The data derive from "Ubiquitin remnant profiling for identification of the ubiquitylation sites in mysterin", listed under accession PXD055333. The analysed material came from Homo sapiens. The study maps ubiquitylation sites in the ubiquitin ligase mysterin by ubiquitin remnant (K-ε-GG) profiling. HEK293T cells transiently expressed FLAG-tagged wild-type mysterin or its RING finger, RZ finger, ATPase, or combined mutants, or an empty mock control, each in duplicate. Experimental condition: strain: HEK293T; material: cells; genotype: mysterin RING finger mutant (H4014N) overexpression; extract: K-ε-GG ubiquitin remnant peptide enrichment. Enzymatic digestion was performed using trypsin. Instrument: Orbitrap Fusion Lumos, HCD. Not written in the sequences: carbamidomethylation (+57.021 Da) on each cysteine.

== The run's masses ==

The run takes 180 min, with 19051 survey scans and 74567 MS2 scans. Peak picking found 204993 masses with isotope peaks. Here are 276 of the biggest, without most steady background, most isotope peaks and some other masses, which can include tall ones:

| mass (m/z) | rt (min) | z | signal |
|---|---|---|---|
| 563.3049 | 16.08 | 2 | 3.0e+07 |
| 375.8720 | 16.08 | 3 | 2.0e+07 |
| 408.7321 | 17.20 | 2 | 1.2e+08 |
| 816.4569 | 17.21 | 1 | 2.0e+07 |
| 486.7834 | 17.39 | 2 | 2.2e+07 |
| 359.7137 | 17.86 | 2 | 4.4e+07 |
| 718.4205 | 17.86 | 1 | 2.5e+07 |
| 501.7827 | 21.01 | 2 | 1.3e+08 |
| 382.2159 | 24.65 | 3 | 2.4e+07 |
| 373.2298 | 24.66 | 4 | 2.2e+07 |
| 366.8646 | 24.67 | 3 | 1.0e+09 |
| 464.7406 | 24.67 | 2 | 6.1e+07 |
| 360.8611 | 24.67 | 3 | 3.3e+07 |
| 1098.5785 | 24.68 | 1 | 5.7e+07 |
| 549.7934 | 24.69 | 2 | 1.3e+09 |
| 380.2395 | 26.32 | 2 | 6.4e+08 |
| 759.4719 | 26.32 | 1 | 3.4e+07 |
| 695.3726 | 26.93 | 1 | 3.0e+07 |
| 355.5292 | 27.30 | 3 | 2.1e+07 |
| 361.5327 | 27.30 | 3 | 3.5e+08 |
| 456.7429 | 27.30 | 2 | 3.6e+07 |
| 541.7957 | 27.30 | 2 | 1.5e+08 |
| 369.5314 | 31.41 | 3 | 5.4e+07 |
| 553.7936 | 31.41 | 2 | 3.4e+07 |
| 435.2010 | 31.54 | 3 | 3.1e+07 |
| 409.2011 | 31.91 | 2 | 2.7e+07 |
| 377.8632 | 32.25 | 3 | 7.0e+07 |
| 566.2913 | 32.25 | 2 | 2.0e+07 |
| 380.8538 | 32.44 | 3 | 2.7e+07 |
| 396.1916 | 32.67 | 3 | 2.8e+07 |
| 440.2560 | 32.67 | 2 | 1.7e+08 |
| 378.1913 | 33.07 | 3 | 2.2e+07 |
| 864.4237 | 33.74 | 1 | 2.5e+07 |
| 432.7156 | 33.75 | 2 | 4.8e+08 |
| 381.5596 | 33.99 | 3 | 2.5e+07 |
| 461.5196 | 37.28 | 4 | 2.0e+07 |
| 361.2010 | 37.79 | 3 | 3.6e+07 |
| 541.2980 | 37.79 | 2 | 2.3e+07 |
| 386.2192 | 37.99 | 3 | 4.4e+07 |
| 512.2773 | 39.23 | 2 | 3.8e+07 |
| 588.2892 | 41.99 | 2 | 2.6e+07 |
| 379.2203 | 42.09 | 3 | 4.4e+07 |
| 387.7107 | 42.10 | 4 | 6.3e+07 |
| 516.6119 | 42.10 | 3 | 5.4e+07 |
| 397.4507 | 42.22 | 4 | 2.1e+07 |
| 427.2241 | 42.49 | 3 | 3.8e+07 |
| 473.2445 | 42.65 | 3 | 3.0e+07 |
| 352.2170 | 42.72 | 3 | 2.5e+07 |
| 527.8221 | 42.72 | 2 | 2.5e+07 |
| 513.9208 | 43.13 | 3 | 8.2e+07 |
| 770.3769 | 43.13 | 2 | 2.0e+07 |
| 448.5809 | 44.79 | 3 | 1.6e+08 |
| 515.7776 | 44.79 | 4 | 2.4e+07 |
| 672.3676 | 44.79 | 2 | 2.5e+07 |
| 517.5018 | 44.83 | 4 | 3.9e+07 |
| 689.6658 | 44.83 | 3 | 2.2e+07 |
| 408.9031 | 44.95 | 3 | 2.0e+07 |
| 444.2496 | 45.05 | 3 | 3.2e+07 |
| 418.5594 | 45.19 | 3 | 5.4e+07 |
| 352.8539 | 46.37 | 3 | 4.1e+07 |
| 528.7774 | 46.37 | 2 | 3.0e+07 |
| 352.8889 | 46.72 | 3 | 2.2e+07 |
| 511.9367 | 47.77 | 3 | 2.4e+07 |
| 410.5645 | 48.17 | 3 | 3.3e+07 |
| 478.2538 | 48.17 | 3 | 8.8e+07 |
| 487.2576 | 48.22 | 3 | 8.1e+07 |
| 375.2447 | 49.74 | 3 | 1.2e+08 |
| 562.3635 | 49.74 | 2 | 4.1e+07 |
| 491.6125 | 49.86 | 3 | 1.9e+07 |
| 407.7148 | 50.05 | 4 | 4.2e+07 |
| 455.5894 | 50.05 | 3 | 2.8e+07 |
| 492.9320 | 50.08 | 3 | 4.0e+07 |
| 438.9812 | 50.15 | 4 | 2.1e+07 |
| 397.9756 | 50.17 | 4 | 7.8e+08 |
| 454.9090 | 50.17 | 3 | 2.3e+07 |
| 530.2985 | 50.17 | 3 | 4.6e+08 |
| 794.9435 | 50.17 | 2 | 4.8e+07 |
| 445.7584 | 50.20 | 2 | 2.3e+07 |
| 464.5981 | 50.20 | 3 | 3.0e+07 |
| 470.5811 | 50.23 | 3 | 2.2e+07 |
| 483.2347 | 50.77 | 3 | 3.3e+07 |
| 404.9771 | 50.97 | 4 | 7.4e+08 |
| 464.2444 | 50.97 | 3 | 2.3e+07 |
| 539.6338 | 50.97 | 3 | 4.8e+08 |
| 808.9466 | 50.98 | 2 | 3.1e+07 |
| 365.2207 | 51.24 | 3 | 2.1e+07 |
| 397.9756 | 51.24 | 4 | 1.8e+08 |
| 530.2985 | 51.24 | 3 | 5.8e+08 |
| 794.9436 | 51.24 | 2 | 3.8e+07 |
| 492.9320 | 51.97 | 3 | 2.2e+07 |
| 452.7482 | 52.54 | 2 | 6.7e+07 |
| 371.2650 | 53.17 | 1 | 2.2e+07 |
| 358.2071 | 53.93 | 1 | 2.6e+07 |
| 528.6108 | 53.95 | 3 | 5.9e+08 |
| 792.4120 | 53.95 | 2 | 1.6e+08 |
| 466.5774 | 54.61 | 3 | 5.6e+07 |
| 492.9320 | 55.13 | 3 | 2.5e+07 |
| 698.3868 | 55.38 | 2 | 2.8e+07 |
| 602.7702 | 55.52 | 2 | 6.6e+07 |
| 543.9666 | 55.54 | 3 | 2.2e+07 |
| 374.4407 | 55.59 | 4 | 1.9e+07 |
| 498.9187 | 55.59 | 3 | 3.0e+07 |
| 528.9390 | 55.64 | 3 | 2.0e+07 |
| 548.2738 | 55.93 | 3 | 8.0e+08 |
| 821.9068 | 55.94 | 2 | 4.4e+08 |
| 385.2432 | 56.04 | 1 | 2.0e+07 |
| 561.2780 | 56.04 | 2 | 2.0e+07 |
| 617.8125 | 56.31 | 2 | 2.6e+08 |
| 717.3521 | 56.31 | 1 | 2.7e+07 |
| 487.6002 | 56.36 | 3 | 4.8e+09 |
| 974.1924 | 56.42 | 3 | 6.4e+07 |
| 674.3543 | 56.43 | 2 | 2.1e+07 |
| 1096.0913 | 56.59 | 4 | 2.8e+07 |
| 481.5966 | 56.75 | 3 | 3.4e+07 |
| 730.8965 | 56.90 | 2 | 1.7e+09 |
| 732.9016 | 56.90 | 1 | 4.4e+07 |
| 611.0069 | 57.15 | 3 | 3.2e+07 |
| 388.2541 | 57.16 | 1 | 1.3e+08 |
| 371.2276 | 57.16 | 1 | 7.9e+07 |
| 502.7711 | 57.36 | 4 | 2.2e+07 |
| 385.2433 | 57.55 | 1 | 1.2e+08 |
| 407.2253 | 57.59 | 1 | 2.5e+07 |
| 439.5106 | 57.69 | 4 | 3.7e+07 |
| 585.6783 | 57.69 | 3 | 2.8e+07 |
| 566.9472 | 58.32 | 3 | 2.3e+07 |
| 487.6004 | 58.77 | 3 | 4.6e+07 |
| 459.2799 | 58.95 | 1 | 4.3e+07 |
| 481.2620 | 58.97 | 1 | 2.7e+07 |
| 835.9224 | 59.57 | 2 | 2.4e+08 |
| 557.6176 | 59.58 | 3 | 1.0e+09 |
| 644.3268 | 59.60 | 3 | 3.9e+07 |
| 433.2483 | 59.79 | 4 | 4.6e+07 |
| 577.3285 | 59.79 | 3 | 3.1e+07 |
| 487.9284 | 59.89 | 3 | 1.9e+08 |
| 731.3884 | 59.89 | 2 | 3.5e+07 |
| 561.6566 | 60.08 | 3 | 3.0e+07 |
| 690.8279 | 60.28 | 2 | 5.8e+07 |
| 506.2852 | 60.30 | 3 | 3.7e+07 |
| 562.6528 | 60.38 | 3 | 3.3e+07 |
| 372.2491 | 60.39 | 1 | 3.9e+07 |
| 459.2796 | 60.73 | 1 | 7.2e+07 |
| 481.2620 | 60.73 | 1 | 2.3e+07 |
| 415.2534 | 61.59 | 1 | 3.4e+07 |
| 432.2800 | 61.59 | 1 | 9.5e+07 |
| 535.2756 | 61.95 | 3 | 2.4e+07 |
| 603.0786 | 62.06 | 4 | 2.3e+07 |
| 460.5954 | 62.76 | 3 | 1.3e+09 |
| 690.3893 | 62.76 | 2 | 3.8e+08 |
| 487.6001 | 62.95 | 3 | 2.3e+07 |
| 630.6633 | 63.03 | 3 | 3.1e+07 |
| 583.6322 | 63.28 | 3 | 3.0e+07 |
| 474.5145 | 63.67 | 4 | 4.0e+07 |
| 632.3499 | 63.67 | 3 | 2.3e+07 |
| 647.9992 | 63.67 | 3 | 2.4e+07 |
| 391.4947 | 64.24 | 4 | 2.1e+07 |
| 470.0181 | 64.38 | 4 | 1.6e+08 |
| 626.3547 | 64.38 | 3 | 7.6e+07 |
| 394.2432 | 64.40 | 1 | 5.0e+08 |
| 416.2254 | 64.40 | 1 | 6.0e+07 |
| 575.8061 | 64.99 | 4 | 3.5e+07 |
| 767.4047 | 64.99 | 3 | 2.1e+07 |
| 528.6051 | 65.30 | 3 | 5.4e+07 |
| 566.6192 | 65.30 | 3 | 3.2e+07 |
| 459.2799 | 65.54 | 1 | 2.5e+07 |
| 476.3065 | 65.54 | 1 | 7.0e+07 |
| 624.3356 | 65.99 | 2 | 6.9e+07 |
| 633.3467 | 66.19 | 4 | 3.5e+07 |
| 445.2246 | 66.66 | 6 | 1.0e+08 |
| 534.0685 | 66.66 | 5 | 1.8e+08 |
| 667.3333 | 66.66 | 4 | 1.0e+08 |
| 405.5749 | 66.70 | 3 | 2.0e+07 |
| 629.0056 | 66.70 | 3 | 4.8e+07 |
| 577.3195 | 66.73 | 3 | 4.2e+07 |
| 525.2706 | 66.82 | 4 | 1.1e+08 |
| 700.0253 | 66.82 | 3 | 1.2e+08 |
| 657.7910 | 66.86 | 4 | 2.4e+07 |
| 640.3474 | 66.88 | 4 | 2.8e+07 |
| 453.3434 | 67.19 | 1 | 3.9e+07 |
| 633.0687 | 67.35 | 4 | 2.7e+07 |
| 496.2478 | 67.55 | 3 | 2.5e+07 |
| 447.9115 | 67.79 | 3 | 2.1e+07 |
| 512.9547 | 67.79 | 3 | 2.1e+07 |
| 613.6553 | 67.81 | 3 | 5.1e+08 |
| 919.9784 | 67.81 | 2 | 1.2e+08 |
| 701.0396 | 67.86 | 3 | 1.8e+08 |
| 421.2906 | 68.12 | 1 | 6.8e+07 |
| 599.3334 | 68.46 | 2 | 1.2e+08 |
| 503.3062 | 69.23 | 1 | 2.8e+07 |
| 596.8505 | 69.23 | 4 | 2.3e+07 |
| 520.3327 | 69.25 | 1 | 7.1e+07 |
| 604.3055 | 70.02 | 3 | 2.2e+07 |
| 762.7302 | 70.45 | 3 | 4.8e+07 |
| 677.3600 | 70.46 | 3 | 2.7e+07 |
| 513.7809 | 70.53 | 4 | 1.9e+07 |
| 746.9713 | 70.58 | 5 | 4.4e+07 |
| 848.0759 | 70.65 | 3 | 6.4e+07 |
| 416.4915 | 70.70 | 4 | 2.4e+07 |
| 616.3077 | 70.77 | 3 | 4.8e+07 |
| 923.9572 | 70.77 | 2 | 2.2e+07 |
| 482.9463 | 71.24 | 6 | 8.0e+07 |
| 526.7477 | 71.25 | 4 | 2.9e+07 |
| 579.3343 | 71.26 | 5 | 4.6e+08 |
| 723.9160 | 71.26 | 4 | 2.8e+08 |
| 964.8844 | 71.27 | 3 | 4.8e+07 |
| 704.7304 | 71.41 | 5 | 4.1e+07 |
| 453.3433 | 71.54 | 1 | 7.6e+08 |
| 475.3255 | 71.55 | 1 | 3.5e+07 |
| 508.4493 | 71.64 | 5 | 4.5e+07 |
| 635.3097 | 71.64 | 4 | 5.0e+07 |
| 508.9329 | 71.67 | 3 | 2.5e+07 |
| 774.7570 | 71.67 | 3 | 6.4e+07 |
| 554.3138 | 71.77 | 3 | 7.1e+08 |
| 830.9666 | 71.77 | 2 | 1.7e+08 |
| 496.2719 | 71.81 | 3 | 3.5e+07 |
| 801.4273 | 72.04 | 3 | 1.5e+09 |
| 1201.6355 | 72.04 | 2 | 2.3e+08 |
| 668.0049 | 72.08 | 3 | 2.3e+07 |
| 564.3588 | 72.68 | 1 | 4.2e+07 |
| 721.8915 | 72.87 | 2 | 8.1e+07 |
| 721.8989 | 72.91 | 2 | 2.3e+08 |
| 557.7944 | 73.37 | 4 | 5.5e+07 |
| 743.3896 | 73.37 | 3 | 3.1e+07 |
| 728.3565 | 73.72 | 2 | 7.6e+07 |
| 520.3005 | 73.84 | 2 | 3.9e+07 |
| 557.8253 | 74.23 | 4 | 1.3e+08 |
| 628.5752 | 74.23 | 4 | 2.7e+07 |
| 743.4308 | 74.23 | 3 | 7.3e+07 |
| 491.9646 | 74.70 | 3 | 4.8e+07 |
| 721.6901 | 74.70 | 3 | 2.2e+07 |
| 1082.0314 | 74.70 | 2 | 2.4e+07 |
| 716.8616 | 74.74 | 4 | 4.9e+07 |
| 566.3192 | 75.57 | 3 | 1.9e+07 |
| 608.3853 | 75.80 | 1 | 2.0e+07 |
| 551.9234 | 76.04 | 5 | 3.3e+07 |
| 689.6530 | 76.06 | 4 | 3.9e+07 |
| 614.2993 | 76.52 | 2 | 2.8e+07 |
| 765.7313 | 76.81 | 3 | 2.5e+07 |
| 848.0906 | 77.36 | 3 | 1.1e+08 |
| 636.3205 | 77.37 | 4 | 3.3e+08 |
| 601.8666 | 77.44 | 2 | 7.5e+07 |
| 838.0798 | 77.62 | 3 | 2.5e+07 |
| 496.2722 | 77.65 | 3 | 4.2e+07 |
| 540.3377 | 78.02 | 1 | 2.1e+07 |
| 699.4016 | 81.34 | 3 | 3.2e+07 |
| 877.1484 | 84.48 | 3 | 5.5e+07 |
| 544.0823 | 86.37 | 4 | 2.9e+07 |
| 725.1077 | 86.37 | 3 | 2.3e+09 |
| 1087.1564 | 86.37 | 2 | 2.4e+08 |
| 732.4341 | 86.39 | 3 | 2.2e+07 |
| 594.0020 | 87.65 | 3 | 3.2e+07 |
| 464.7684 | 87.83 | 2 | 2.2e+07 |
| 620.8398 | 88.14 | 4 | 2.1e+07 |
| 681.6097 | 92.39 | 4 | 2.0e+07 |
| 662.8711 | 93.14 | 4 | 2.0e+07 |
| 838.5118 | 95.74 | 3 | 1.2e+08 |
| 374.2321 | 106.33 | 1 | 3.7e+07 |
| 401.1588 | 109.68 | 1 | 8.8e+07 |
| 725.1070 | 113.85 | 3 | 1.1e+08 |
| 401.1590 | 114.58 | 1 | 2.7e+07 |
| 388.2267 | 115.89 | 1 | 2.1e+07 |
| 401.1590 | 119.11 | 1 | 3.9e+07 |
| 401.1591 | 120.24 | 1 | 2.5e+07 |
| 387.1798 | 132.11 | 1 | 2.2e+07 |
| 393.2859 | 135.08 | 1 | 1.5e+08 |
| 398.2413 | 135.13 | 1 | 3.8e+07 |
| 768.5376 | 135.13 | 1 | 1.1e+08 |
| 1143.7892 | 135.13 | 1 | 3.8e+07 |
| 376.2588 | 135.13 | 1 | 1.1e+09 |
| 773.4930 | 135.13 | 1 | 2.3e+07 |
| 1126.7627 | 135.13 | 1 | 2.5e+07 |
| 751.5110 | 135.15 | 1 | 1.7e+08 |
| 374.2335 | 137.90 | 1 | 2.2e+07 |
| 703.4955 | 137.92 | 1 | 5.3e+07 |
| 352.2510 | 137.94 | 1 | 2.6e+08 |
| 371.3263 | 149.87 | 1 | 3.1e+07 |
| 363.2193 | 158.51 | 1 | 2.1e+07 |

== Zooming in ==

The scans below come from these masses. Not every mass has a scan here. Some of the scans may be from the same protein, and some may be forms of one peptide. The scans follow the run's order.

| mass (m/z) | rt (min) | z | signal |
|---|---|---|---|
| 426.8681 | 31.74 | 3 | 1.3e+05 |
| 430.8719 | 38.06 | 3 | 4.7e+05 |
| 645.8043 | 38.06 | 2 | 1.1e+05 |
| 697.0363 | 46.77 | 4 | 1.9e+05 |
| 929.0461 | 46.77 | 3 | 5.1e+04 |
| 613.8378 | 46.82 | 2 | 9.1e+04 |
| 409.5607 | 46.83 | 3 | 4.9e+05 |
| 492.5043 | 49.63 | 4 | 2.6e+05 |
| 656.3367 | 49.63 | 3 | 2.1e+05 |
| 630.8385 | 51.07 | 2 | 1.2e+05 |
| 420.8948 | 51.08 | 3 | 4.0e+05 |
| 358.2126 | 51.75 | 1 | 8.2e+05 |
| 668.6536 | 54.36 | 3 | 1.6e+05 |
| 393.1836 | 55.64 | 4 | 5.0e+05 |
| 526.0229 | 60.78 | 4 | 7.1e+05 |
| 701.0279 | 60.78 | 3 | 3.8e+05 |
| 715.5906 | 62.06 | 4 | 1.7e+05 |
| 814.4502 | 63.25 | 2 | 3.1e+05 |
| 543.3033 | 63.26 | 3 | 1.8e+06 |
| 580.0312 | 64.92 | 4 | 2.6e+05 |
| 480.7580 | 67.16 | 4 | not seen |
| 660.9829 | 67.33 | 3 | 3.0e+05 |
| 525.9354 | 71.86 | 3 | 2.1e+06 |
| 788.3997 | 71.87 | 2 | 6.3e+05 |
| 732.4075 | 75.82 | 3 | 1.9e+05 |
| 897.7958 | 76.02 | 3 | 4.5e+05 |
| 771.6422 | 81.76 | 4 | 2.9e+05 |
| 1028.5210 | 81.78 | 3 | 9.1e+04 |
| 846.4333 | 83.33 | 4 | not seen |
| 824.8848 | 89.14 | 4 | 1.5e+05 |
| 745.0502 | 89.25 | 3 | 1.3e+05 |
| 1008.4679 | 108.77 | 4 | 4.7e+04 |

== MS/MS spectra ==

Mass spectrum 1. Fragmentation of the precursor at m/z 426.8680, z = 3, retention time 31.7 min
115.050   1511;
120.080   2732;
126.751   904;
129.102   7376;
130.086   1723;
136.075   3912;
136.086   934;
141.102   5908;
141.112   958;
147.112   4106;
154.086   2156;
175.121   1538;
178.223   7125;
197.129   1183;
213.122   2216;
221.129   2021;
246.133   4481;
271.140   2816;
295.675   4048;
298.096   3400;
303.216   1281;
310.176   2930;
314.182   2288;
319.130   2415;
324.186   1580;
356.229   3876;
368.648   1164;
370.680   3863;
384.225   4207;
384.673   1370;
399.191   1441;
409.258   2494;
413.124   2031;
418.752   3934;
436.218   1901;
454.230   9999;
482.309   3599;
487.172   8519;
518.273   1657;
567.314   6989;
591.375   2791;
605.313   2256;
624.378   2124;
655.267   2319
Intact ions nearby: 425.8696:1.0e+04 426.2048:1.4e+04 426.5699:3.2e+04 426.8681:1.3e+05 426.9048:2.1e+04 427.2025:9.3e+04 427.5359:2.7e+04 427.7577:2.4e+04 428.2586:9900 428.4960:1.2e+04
Assignment: unknown

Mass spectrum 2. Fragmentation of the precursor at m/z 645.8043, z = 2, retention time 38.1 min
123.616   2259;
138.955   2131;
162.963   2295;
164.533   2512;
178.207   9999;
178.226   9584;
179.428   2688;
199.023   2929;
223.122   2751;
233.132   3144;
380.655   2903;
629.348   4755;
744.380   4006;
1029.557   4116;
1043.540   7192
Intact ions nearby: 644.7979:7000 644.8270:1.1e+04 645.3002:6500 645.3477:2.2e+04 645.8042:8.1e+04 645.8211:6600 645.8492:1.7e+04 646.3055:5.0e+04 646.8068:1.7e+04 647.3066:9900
Assignment: SCGK[+114.0429]DGFHIR
Assignment confidence: 90%
From: Large ribosomal subunit protein uL16 (RPL10, P27635)
Identified fragments: 629.348: y5, 744.380: y6 +D, 1043.540: y8 +GK[+114.0429]

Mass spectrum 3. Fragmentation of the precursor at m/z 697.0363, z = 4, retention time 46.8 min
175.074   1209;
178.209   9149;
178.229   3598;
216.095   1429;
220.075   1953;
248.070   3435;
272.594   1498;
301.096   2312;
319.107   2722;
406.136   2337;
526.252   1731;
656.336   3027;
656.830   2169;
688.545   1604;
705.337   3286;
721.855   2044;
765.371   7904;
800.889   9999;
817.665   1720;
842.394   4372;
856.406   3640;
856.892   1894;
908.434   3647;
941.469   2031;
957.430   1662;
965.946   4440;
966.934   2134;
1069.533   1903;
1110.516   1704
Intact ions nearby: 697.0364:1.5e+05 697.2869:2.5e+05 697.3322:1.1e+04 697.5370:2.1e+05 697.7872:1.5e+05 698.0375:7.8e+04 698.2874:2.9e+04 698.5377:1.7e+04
Assignment: CSASCCEDSQASMK[+114.0429]QVHQCIER
Assignment confidence: 99%
From: Protein FAM136A (FAM136A, Q96C01)
Identified fragments: 705.337: y5, 842.394: y6 +H, 941.469: y7 +V, 656.336: y9^2+ +K[+114.0429]Q, 721.855: y10^2+ +M, 765.371: y11^2+ +S, 800.889: y12^2+ +A, 908.434: y14^2+ +SQ, 965.946: y15^2+ +D, 248.070: b2 +CS, 319.107: b3 +A, 406.136: b4 +S, 856.406: y13-17^2+, 957.430: y15-17^2+, 301.096: b3-18, 220.075: a2

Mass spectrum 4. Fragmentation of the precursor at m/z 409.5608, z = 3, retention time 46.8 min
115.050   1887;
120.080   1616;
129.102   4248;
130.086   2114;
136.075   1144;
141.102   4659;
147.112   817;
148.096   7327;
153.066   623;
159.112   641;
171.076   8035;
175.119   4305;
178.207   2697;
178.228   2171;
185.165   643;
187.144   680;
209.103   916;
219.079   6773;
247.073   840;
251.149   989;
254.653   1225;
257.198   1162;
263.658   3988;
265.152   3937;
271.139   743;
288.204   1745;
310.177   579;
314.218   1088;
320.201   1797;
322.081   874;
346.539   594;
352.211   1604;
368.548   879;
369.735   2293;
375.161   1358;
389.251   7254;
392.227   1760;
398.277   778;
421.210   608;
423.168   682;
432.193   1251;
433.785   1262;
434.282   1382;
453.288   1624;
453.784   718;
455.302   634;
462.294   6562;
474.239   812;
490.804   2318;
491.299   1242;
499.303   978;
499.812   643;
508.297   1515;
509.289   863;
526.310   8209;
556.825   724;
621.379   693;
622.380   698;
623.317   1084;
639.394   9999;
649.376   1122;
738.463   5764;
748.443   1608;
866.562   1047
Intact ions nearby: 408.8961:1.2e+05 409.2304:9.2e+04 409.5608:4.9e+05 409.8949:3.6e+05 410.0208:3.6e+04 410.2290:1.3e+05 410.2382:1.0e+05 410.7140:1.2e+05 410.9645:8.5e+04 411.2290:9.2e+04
Assignment: DMK[+114.0429]VLHTIR
Assignment confidence: 99%
From: WD repeat domain phosphoinositide-interacting protein 2 (WIPI2, Q9Y4P8)
Identified fragments: 175.119: y1 +R, 288.204: y2 +I, 389.251: y3 +T, 526.310: y4 +H, 263.658: y4^2+, 639.394: y5 +L, 320.201: y5^2+, 738.463: y6 +V, 369.735: y6^2+, 490.804: y7^2+ +K[+114.0429], 247.073: b2 +DM, 508.297: y4-18, 254.653: y4-18^2+, 621.379: y5-18, 219.079: a2, 251.149: LH internal

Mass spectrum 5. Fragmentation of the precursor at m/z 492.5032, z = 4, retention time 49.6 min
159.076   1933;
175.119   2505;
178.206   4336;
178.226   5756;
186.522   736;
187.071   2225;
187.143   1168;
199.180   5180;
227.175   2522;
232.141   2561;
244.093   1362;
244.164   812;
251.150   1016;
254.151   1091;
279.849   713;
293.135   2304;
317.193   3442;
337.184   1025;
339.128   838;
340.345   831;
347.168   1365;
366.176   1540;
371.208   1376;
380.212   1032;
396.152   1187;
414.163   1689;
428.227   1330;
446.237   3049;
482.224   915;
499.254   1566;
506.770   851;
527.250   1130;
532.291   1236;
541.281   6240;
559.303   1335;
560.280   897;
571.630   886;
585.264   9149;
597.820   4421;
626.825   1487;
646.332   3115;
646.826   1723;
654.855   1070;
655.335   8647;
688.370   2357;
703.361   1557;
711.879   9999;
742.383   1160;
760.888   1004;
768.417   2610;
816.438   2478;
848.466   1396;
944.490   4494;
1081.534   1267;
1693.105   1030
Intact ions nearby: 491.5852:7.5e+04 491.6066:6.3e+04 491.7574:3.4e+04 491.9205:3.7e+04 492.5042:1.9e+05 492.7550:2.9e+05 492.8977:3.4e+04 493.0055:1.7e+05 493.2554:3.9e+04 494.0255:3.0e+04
Assignment: SGEGTLLDLHQQK[+114.0429]EAAR
Assignment confidence: 99%
From: Centrosomal protein of 131 kDa (CEP131, Q9UPN4)
Identified fragments: 175.119: y1 +R, 317.193: y3 +AA, 446.237: y4 +E, 688.370: y5 +K[+114.0429], 816.438: y6 +Q, 944.490: y7 +Q, 1081.534: y8 +H, 541.281: y8^2+, 597.820: y9^2+ +L, 655.335: y10^2+ +D, 711.879: y11^2+ +L, 768.417: y12^2+ +L, 428.227: y4-18, 646.332: y10-18^2+, 646.826: y10-17^2+, 703.361: y11-17^2+, 414.163: b5-18, 527.250: b6-18, 159.076: GT internal, 187.071: GE internal, 199.180: LL-28 internal, 227.175: LL internal, 244.093: GEG internal, 251.150: LH internal, 366.176: DLH internal

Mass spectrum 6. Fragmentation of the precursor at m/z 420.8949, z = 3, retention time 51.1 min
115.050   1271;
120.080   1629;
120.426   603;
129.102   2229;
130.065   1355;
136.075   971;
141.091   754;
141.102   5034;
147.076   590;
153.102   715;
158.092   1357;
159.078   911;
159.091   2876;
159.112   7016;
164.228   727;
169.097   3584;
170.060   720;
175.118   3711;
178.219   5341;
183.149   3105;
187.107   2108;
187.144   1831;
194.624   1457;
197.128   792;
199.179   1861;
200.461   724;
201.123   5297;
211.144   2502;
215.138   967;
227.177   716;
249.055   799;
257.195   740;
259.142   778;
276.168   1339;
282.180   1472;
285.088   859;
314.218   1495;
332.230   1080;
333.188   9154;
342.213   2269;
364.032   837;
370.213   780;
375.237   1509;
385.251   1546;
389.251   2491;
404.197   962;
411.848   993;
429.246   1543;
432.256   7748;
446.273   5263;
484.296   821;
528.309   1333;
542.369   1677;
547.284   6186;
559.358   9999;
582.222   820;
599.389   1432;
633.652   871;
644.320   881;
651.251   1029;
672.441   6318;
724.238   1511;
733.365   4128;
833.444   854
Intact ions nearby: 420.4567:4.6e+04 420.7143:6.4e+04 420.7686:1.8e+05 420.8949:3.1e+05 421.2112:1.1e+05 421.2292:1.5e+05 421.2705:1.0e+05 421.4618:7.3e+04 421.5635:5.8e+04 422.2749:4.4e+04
Assignment: SVK[+114.0429]VWDVGTR
Assignment confidence: 99%
From: Superkiller complex protein 8 (SKIC8, Q9GZS3)
Identified fragments: 175.118: y1 +R, 276.168: y2 +T, 333.188: y3 +G, 432.256: y4 +V, 547.284: y5 +D, 733.365: y6 +W, 187.107: b2 +SV, 429.246: b3 +K[+114.0429], 528.309: b4 +V, 158.092: y1-17, 259.142: y2-17, 169.097: b2-18, 159.112: a2, 159.091: imm. W

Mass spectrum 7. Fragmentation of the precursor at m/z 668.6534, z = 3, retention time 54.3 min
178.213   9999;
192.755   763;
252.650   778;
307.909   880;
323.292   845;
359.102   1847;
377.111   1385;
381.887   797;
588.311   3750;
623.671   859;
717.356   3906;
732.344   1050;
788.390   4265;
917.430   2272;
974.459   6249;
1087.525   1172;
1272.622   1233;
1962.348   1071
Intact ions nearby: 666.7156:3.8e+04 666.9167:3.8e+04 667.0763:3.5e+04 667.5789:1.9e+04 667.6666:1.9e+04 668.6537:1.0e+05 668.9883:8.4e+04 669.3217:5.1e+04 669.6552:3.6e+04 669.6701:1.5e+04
Assignment: CSELK[+114.0429]GQLGEAEGENLR
Assignment confidence: 99%
From: Centrosomal protein of 131 kDa (CEP131, Q9UPN4)
Identified fragments: 588.311: y5, 717.356: y6 +E, 788.390: y7 +A, 974.459: y9 +GE, 1272.622: y12 +GQL, 377.111: b3 +CSE, 732.344: b5 +LK[+114.0429], 1087.525: b9, 359.102: b3-18

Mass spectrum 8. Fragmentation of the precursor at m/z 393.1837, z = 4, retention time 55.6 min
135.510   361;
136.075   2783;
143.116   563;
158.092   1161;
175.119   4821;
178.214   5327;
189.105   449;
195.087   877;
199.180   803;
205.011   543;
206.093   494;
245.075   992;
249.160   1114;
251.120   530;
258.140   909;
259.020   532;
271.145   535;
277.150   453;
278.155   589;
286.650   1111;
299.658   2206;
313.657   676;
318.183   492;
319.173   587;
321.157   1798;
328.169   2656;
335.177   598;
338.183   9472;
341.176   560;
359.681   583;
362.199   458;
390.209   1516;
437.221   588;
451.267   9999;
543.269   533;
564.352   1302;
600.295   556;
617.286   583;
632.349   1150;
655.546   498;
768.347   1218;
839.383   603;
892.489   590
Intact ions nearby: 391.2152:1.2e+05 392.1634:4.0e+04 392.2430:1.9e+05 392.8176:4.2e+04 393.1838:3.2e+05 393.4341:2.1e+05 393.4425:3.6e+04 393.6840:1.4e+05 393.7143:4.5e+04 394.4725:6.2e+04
Assignment: unassigned

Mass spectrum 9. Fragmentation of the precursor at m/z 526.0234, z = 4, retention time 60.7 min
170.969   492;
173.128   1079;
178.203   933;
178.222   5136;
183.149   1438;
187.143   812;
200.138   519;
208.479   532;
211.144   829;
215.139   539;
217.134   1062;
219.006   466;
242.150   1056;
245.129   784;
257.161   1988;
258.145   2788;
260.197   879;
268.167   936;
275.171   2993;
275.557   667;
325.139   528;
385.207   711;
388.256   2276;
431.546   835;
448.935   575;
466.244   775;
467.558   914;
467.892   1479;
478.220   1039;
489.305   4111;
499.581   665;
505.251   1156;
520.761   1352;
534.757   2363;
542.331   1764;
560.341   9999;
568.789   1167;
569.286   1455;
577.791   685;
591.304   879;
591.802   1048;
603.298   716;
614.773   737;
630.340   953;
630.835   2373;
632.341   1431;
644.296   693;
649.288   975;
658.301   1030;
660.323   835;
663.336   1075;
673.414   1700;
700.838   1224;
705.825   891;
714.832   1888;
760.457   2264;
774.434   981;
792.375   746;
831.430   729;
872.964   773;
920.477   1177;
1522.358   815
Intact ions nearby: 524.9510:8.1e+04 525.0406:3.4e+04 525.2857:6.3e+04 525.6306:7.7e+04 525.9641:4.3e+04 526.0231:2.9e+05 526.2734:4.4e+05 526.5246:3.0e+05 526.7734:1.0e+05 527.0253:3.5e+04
Assignment: LPFCGHK[+114.0429]NICSLATIQK
Assignment confidence: 99%
From: WD repeat domain phosphoinositide-interacting protein 2 (WIPI2, Q9Y4P8)
Identified fragments: 275.171: y2 +QK, 388.256: y3 +I, 489.305: y4 +T, 560.341: y5 +A, 673.414: y6 +L, 760.457: y7 +S, 920.477: y8 +C, 663.336: y16^3+, 211.144: b2 +LP, 534.757: b8^2+, 591.304: b9^2+ +I, 714.832: b11^2+ +CS, 257.161: y2-18, 258.145: y2-17, 542.331: y5-18, 705.825: b11-18^2+, 183.149: a2, 187.143: TI-28 internal, 215.139: TI internal, 217.134: PF-28 internal, 242.150: IQ internal, 245.129: PF internal, 591.802: b9^2+ isotope

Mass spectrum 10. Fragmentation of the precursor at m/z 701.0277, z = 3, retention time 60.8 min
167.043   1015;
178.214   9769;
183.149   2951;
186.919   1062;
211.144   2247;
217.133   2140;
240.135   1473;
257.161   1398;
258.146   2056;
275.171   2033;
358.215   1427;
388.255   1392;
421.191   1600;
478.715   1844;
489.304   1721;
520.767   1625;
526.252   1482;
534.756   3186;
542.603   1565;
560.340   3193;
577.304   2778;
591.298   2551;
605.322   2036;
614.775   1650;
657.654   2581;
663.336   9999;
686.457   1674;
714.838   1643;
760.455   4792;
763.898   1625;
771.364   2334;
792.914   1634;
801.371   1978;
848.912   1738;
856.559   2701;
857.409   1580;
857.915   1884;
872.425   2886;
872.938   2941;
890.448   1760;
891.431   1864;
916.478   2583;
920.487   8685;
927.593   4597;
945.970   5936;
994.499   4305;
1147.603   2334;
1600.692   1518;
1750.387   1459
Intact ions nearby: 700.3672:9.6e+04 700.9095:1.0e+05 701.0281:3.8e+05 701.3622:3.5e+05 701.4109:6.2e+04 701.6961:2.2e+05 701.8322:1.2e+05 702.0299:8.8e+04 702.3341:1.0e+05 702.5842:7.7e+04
The same neutral mass as scan 9, in a different charge state and at about the same time. Shared peaks include that scan's b11^2+, y2, y3, y4, y5, y7, y8 and y16^3+.
Assignment: LPFCGHK[+114.0429]NICSLATIQK
Assignment confidence: 99%
From: WD repeat domain phosphoinositide-interacting protein 2 (WIPI2, Q9Y4P8)
Identified fragments: 275.171: y2 +QK, 388.255: y3 +I, 489.304: y4 +T, 560.340: y5 +A, 760.455: y7 +SL, 920.487: y8 +C, 1147.603: y10 +NI, 763.898: y12^2+ +HK[+114.0429], 872.425: y14^2+ +CG, 945.970: y15^2+ +F, 994.499: y16^2+ +P, 663.336: y16^3+, 211.144: b2 +LP, 358.215: b3 +F, 534.756: b8^2+, 591.298: b9^2+ +I, 714.838: b11^2+ +CS, 771.364: b12^2+ +L, 857.409: b14^2+ +AT, 257.161: y2-18, 258.146: y2-17, 848.912: b14-17^2+, 183.149: a2, 857.915: b14^2+ isotope

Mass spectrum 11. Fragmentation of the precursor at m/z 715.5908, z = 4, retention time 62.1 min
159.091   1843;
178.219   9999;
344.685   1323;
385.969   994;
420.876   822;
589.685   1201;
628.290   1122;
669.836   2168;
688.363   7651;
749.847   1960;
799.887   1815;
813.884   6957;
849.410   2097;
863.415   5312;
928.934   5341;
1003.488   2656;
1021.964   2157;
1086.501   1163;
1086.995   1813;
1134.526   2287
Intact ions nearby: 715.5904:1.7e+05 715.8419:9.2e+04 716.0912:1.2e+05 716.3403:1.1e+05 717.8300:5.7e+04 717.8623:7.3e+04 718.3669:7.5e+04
Assignment: EERPGREEILECQVMWEPDSK[+114.0429]K
Assignment confidence: 85%
Other contenders: EERPGREEILECQVMWEPDSKK[+114.0429] (5%)
Positional isomers that this scan does not fully resolve.
From: Acetoacetyl-CoA synthetase (AACS, Q86V21)
Identified fragments, taking the likeliest candidate: 688.363: y5, 344.685: y5^2+, 1003.488: y7 +WE, 1134.526: y8 +M, 669.836: b11^2+, 749.847: b12^2+ +C, 813.884: b13^2+ +Q, 863.415: b14^2+ +V, 928.934: b15^2+ +M, 1086.501: b17^2+ +WE, 159.091: imm. W, 1086.995: b17^2+ isotope

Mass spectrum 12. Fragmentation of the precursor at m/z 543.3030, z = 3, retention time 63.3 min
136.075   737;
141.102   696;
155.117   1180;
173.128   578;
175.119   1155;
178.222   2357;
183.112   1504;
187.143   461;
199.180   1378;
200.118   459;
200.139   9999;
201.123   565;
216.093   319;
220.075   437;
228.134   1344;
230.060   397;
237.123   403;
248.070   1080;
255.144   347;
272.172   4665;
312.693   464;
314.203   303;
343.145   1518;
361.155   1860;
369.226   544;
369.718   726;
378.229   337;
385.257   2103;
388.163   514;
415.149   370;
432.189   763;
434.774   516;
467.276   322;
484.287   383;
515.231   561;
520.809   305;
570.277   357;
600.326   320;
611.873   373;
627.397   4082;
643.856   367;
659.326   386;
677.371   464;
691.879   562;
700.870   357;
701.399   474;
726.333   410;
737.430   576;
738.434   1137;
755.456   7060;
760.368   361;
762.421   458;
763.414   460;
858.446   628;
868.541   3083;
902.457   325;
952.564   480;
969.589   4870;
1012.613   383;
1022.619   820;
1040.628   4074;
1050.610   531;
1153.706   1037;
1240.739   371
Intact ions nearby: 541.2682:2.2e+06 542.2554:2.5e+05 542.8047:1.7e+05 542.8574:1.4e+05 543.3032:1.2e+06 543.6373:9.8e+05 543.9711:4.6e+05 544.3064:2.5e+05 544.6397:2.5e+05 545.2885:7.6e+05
Assignment: NICSLATIQK[+114.0429]IPR
Assignment confidence: 99%
From: WD repeat domain phosphoinositide-interacting protein 2 (WIPI2, Q9Y4P8)
Identified fragments: 175.119: y1 +R, 272.172: y2 +P, 385.257: y3 +I, 627.397: y4 +K[+114.0429], 314.203: y4^2+, 755.456: y5 +Q, 378.229: y5^2+, 868.541: y6 +I, 434.774: y6^2+, 969.589: y7 +T, 1040.628: y8 +A, 520.809: y8^2+, 1153.706: y9 +L, 1240.739: y10 +S, 228.134: b2 +NI, 388.163: b3 +C, 659.326: b6 +SLA, 760.368: b7 +T, 255.144: y2-17, 738.434: y5-17, 369.718: y5-17^2+, 952.564: y7-17, 1022.619: y8-18, 611.873: y10-18^2+, 691.879: y11-18^2+, 570.277: b5-18, 200.139: a2, 173.128: SL-28 internal, 183.112: SL-18 internal, 201.123: SL internal, 220.075: CS-28 internal, 230.060: CS-18 internal, 248.070: CS internal, 343.145: ICS-18 internal, 361.155: ICS internal, 432.189: CSLA internal, 484.287: IQK[+114.0429] internal

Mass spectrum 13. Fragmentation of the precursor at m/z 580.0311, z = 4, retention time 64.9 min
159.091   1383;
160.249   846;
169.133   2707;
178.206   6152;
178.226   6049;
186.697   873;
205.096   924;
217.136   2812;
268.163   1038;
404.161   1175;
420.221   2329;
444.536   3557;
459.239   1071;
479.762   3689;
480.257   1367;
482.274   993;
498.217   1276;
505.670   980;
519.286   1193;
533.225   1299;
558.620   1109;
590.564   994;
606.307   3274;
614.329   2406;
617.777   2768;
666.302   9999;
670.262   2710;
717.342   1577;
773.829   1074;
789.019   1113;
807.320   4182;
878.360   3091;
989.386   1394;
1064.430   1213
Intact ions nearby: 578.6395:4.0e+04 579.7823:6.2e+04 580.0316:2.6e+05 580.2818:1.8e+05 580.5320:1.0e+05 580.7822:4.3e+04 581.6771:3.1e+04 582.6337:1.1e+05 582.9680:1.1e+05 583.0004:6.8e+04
Assignment: K[+114.0429]AYFSKFPGIWAHGDYCR
Assignment confidence: 65%
Other contenders: KAYFSK[+114.0429]FPGIWAHGDYCR (25%)
Positional isomers that this scan does not fully resolve.
From: Acetoacetyl-CoA synthetase (AACS, Q86V21)
Identified fragments, taking the likeliest candidate: 498.217: y3 +YCR, 670.262: y5 +GD, 807.320: y6 +H, 404.161: y6^2+, 878.360: y7 +A, 1064.430: y8 +W, 617.777: y10^2+ +GI, 666.302: y11^2+ +P, 444.536: y11^3+, 420.221: b6^2+, 459.239: b3-18, 606.307: b4-18, 159.091: imm. W

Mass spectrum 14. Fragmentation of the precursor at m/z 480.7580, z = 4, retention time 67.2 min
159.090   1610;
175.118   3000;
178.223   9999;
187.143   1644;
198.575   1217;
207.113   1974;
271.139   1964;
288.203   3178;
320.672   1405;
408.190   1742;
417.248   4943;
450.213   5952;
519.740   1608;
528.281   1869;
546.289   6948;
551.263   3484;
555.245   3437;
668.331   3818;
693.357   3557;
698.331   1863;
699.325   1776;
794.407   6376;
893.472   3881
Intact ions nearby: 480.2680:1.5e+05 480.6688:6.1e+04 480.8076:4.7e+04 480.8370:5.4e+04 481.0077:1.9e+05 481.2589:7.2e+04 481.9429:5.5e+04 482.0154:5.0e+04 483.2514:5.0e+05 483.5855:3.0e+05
Assignment: EGKEEIVK[+114.0429]VTFEELR
Assignment confidence: 95%
From: Acetoacetyl-CoA synthetase (AACS, Q86V21)
Identified fragments: 175.118: y1 +R, 288.203: y2 +L, 417.248: y3 +E, 546.289: y4 +E, 693.357: y5 +F, 794.407: y6 +T, 893.472: y7 +V, 528.281: y4-18, 555.245: b5-18, 668.331: b6-18

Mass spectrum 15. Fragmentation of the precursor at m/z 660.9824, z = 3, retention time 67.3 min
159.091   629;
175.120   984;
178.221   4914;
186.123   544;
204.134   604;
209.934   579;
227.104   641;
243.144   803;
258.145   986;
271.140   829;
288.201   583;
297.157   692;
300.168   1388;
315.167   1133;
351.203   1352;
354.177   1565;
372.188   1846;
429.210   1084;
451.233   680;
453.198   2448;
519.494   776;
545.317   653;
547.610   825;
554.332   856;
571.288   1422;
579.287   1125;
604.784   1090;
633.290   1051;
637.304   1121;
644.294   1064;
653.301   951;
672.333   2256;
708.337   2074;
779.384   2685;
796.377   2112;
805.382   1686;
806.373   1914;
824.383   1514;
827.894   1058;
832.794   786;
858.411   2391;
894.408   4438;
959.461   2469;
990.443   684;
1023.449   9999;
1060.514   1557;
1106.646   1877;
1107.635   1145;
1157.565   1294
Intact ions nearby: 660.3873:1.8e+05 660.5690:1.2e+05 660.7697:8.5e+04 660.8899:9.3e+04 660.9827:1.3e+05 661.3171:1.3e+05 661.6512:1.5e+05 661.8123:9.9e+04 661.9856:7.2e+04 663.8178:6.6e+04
Assignment: EK[+114.0429]PPEEPTTWTGYFGK
Assignment confidence: 99%
From: WD repeat domain phosphoinositide-interacting protein 2 (WIPI2, Q9Y4P8)
Identified fragments: 204.134: y2 +GK, 351.203: y3 +F, 571.288: y5 +GY, 672.333: y6 +T, 858.411: y7 +W, 959.461: y8 +T, 1060.514: y9 +T, 1157.565: y10 +P, 579.287: y10^2+, 708.337: y12^2+ +EE, 805.382: y14^2+ +PP, 372.188: b2 +EK[+114.0429], 824.383: b6, 186.123: y2-18, 796.377: y14-18^2+, 354.177: b2-18, 451.233: b3-18, 806.373: b6-18, 453.198: PPEE internal, 159.091: imm. W

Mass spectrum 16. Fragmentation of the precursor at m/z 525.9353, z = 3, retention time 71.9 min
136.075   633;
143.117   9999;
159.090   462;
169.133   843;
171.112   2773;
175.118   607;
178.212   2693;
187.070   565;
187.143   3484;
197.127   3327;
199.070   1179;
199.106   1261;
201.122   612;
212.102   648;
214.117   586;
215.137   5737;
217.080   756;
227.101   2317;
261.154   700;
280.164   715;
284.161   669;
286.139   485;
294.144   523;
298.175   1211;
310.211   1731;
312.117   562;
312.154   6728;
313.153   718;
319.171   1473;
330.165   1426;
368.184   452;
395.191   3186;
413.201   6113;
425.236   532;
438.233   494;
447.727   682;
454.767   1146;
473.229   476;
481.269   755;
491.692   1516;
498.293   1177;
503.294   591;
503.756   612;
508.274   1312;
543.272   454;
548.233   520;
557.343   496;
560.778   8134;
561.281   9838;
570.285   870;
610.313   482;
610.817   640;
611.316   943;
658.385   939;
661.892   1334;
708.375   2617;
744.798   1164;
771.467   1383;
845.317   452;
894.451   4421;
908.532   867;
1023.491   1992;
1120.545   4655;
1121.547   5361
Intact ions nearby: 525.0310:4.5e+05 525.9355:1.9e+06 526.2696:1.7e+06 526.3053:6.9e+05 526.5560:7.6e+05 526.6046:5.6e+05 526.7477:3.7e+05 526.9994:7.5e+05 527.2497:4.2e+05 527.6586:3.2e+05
Assignment: GIADVPEWFK[+114.0429]GSR
Assignment confidence: 99%
From: Acetoacetyl-CoA synthetase (AACS, Q86V21)
Identified fragments: 175.118: y1 +R, 319.171: y3 +GS, 708.375: y5 +FK[+114.0429], 894.451: y6 +W, 447.727: y6^2+, 1023.491: y7 +E, 1120.545: y8 +P, 560.778: y8^2+, 610.313: y9^2+ +V, 171.112: b2 +GI, 438.233: b5-18, 143.117: a2, 286.139: ADV internal, 312.154: DVP internal, 159.090: imm. W, 561.281: y8^2+ isotope, 610.817: y9^2+ isotope, 611.316: y9^2+ 2nd isotope, 1121.547: y8 isotope

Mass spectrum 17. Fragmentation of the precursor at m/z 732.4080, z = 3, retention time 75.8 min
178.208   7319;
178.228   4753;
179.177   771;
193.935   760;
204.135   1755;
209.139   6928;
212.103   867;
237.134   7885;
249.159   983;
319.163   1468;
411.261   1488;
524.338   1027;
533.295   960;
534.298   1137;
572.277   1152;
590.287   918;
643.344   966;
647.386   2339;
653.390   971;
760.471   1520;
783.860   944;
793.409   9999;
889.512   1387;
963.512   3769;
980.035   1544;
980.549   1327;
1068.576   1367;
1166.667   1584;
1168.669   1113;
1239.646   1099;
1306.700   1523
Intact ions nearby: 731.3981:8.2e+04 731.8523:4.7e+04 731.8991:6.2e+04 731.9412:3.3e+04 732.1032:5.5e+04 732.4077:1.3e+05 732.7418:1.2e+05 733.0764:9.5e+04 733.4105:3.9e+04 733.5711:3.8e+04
Assignment: HVPSLILETK[+114.0429]GIPYTLN[+0.9840]GK
Assignment confidence: 75%
From: Acetoacetyl-CoA synthetase (AACS, Q86V21), if the peptide is right
Identified fragments: 204.135: y2 +GK, 319.163: y3 +N[+0.9840], 533.295: y5 +TL, 793.409: y7 +PY, 963.512: y9 +GI, 1306.700: y11 +TK[+114.0429], 980.035: y17^2+, 237.134: b2 +HV, 534.298: b5 +PSL, 647.386: b6 +I, 760.471: b7 +L, 889.512: b8 +E, 209.139: a2, 411.261: PSLI internal, 653.390: PSLILE internal

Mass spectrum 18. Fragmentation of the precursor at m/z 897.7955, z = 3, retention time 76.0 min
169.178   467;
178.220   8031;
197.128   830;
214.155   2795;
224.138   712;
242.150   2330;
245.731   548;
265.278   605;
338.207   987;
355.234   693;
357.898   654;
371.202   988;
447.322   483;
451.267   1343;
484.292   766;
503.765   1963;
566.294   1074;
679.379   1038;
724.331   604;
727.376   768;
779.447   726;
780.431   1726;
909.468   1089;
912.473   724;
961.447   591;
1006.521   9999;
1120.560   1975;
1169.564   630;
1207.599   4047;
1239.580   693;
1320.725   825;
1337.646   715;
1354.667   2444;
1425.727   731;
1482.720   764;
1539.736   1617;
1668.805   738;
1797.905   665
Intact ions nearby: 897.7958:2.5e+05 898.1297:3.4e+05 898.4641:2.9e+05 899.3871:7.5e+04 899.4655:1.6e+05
Assignment: QIIAGK[+114.0429]AVEQGGAFSNPETLDLYR
Assignment confidence: 99%
From: Acetoacetyl-CoA synthetase (AACS, Q86V21)
Identified fragments: 451.267: y3 +LYR, 566.294: y4 +D, 679.379: y5 +L, 780.431: y6 +T, 909.468: y7 +E, 1006.521: y8 +P, 503.765: y8^2+, 1120.560: y9 +N, 1207.599: y10 +S, 1354.667: y11 +F, 1482.720: y13 +GA, 1539.736: y14 +G, 242.150: b2 +QI, 355.234: b3 +I, 1337.646: y11-17, 224.138: b2-18, 338.207: b3-17, 779.447: b7-17, 214.155: a2, 371.202: AGK[+114.0429] internal, 484.292: IAGK[+114.0429] internal

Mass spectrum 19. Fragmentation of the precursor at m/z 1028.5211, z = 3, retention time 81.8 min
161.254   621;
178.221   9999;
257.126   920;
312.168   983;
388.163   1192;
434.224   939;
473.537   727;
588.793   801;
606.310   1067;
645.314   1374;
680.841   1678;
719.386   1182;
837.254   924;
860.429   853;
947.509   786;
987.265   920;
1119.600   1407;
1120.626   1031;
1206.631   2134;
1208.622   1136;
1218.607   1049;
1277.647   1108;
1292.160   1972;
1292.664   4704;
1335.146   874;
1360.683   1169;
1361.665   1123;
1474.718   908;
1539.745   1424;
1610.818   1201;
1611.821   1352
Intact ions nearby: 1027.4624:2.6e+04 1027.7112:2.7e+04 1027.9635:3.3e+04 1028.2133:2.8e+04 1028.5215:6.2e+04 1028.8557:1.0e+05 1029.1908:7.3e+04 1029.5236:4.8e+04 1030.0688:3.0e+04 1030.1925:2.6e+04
Assignment: AANMIPAHDSPLAALAFDASGTK[+114.0429]LATASEK
Assignment confidence: 90%
From: WD repeat domain phosphoinositide-interacting protein 2 (WIPI2, Q9Y4P8)
Identified fragments: 434.224: y4, 606.310: y6 +AT, 719.386: y7 +L, 1119.600: y10 +GTK[+114.0429], 1206.631: y11 +S, 1277.647: y12 +A, 1539.745: y14 +FD, 1610.818: y15 +A, 1292.160: y25^2+, 257.126: b3 +AAN, 388.163: b4 +M, 1218.607: b12, 645.314: b13^2+ +A, 1360.683: b14 +A, 680.841: b14^2+, 1292.664: y25^2+ isotope, 1611.821: y15 isotope

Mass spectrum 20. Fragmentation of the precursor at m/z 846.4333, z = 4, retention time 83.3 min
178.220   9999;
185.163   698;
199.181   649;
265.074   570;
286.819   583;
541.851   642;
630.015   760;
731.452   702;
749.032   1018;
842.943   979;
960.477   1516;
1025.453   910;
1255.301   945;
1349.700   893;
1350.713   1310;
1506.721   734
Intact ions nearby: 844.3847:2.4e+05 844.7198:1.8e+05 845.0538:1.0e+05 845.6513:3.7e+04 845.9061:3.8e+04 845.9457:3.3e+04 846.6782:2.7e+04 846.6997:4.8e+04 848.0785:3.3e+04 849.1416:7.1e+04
Assignment: not identified

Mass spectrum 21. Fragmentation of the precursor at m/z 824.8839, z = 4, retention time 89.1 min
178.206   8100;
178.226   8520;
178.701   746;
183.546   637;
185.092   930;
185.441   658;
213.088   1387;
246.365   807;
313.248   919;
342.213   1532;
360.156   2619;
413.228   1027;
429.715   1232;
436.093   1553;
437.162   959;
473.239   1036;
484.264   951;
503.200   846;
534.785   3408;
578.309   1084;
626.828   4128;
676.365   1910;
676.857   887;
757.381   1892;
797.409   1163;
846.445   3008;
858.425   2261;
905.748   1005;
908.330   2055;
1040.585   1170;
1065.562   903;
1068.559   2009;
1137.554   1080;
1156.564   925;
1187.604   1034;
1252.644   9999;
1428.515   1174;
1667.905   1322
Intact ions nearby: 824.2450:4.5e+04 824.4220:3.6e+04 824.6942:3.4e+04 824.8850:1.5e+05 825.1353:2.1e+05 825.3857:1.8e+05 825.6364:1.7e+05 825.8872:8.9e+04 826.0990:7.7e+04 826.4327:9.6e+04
Assignment: DPFLCCDPYSGDLYK[+114.0429]VPSPLTCLAHTR
Assignment confidence: 90%
From: Kelch repeat and BTB domain-containing protein 6 (KBTBD6, Q86V97)
Identified fragments: 413.228: y3 +HTR, 484.264: y4 +A, 757.381: y6 +CL, 858.425: y7 +T, 429.715: y7^2+, 1068.559: y9 +PL, 534.785: y9^2+, 578.309: y10^2+ +S, 1252.644: y11 +P, 626.828: y11^2+, 676.365: y12^2+ +V, 213.088: b2 +DP, 360.156: b3 +F, 473.239: b4 +L, 908.330: b7 +CCD, 1137.554: y19-18^2+, 185.092: a2, 342.213: K[+114.0429]V internal, 436.093: CCD internal

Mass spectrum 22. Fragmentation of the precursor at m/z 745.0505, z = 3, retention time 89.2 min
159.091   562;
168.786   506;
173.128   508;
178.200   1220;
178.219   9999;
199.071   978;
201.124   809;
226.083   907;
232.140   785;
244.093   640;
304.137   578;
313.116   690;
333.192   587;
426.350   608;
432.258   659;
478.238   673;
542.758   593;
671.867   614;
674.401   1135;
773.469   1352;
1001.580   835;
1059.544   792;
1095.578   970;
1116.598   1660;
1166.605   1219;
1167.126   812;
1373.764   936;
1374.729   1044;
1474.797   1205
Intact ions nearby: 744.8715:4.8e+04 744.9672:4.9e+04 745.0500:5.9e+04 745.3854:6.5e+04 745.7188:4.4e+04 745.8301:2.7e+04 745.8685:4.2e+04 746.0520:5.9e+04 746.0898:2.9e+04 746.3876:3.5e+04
Assignment: ENSETVVTGSLDDLVK[+114.0429]VWK
Assignment confidence: 99%
From: Superkiller complex protein 8 (SKIC8, Q9GZS3)
Identified fragments: 333.192: y2 +WK, 432.258: y3 +V, 674.401: y4 +K[+114.0429], 773.469: y5 +V, 1001.580: y7 +DL, 1116.598: y8 +D, 1373.764: y11 +GSL, 1474.797: y12 +T, 244.093: b2 +EN, 226.083: b2-18, 313.116: b3-18, 159.091: imm. W

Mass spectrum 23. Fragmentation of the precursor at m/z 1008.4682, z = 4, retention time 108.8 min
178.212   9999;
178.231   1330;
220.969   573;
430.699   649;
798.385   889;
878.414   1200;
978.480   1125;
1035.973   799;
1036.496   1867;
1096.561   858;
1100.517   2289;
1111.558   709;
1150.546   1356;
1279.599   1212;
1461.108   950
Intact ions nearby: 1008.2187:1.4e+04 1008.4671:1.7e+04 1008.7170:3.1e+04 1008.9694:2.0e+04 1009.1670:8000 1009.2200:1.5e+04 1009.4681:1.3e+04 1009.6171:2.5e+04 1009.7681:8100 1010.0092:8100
Assignment: FGSSEIYNIVESFEEVEDSLCVPQYNK[+114.0429]YREER at M+1
Assignment confidence: 60%
From: Acetoacetyl-CoA synthetase (AACS, Q86V21), if the peptide is right
Identified fragments: 798.385: y11^2+, 878.414: y12^2+ +C, 978.480: y14^2+ +SL, 1035.973: y15^2+ +D, 1100.517: y16^2+ +E

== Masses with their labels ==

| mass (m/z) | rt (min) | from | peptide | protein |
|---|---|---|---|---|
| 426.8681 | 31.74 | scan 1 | not assigned | - |
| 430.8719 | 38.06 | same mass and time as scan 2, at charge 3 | SCGK[+114.0429]DGFHIR | RPL10 |
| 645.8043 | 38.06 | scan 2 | SCGK[+114.0429]DGFHIR | RPL10 |
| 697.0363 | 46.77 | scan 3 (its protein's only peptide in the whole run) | CSASCCEDSQASMK[+114.0429]QVHQCIER | FAM136A (rests on one peptide) |
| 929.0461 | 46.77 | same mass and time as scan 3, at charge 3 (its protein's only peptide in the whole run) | CSASCCEDSQASMK[+114.0429]QVHQCIER | FAM136A (rests on one peptide) |
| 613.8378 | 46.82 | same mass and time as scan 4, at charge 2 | DMK[+114.0429]VLHTIR | WIPI2 |
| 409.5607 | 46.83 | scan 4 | DMK[+114.0429]VLHTIR | WIPI2 |
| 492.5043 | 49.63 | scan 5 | SGEGTLLDLHQQK[+114.0429]EAAR | CEP131 |
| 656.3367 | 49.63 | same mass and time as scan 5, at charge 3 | SGEGTLLDLHQQK[+114.0429]EAAR | CEP131 |
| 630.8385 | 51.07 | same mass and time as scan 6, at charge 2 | SVK[+114.0429]VWDVGTR | SKIC8 |
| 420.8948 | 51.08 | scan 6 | SVK[+114.0429]VWDVGTR | SKIC8 |
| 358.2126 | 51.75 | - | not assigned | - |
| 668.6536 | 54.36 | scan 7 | CSELK[+114.0429]GQLGEAEGENLR | CEP131 |
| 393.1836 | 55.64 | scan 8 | not assigned | - |
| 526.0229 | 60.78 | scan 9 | LPFCGHK[+114.0429]NICSLATIQK | WIPI2 |
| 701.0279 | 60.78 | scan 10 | LPFCGHK[+114.0429]NICSLATIQK | WIPI2 |
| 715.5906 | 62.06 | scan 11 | EERPGREEILECQVMWEPDSK[+114.0429]K (site uncertain) | AACS |
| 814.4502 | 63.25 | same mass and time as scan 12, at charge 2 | NICSLATIQK[+114.0429]IPR | WIPI2 |
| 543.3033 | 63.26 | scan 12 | NICSLATIQK[+114.0429]IPR | WIPI2 |
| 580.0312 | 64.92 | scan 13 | K[+114.0429]AYFSKFPGIWAHGDYCR (site uncertain) | AACS |
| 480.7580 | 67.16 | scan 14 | EGKEEIVK[+114.0429]VTFEELR | AACS |
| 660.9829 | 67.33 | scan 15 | EK[+114.0429]PPEEPTTWTGYFGK | WIPI2 |
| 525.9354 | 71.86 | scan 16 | GIADVPEWFK[+114.0429]GSR | AACS |
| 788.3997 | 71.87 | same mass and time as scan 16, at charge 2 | GIADVPEWFK[+114.0429]GSR | AACS |
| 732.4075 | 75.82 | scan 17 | HVPSLILETK[+114.0429]GIPYTLN[+0.9840]GK (uncertain) | AACS, if the peptide is right |
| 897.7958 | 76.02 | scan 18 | QIIAGK[+114.0429]AVEQGGAFSNPETLDLYR | AACS |
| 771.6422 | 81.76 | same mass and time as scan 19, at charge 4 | AANMIPAHDSPLAALAFDASGTK[+114.0429]LATASEK | WIPI2 |
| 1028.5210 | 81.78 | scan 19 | AANMIPAHDSPLAALAFDASGTK[+114.0429]LATASEK | WIPI2 |
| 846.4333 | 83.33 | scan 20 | not assigned | - |
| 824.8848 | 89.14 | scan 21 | DPFLCCDPYSGDLYK[+114.0429]VPSPLTCLAHTR | KBTBD6 |
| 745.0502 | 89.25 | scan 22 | ENSETVVTGSLDDLVK[+114.0429]VWK | SKIC8 |
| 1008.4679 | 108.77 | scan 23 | FGSSEIYNIVESFEEVEDSLCVPQYNK[+114.0429]YREER at M+1 (uncertain) | AACS, if the peptide is right |

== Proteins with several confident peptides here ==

- Scans 4, 9, 10, 12, 15 and 19: 5 peptides of WD repeat domain phosphoinositide-interacting protein 2 (WIPI2, Q9Y4P8). These scans cover residues 144-152, 194-223, 282-297 and 325-344 of its 454 residues.
- Scans 5 and 7: 2 peptides of Centrosomal protein of 131 kDa (CEP131, Q9UPN4). These scans cover residues 308-324 and 951-967 of its 1083 residues.
- Scans 6 and 22: 2 peptides of Superkiller complex protein 8 (SKIC8, Q9GZS3). These scans cover residues 30-48 and 255-264 of its 305 residues.
- Scans 11, 13, 14, 16 and 18: 5 peptides of Acetoacetyl-CoA synthetase (AACS, Q86V21). These scans cover residues 4-25, 86-98, 121-135, 509-526 and 641-664 of its 672 residues. Scans 17 and 23 may belong here too.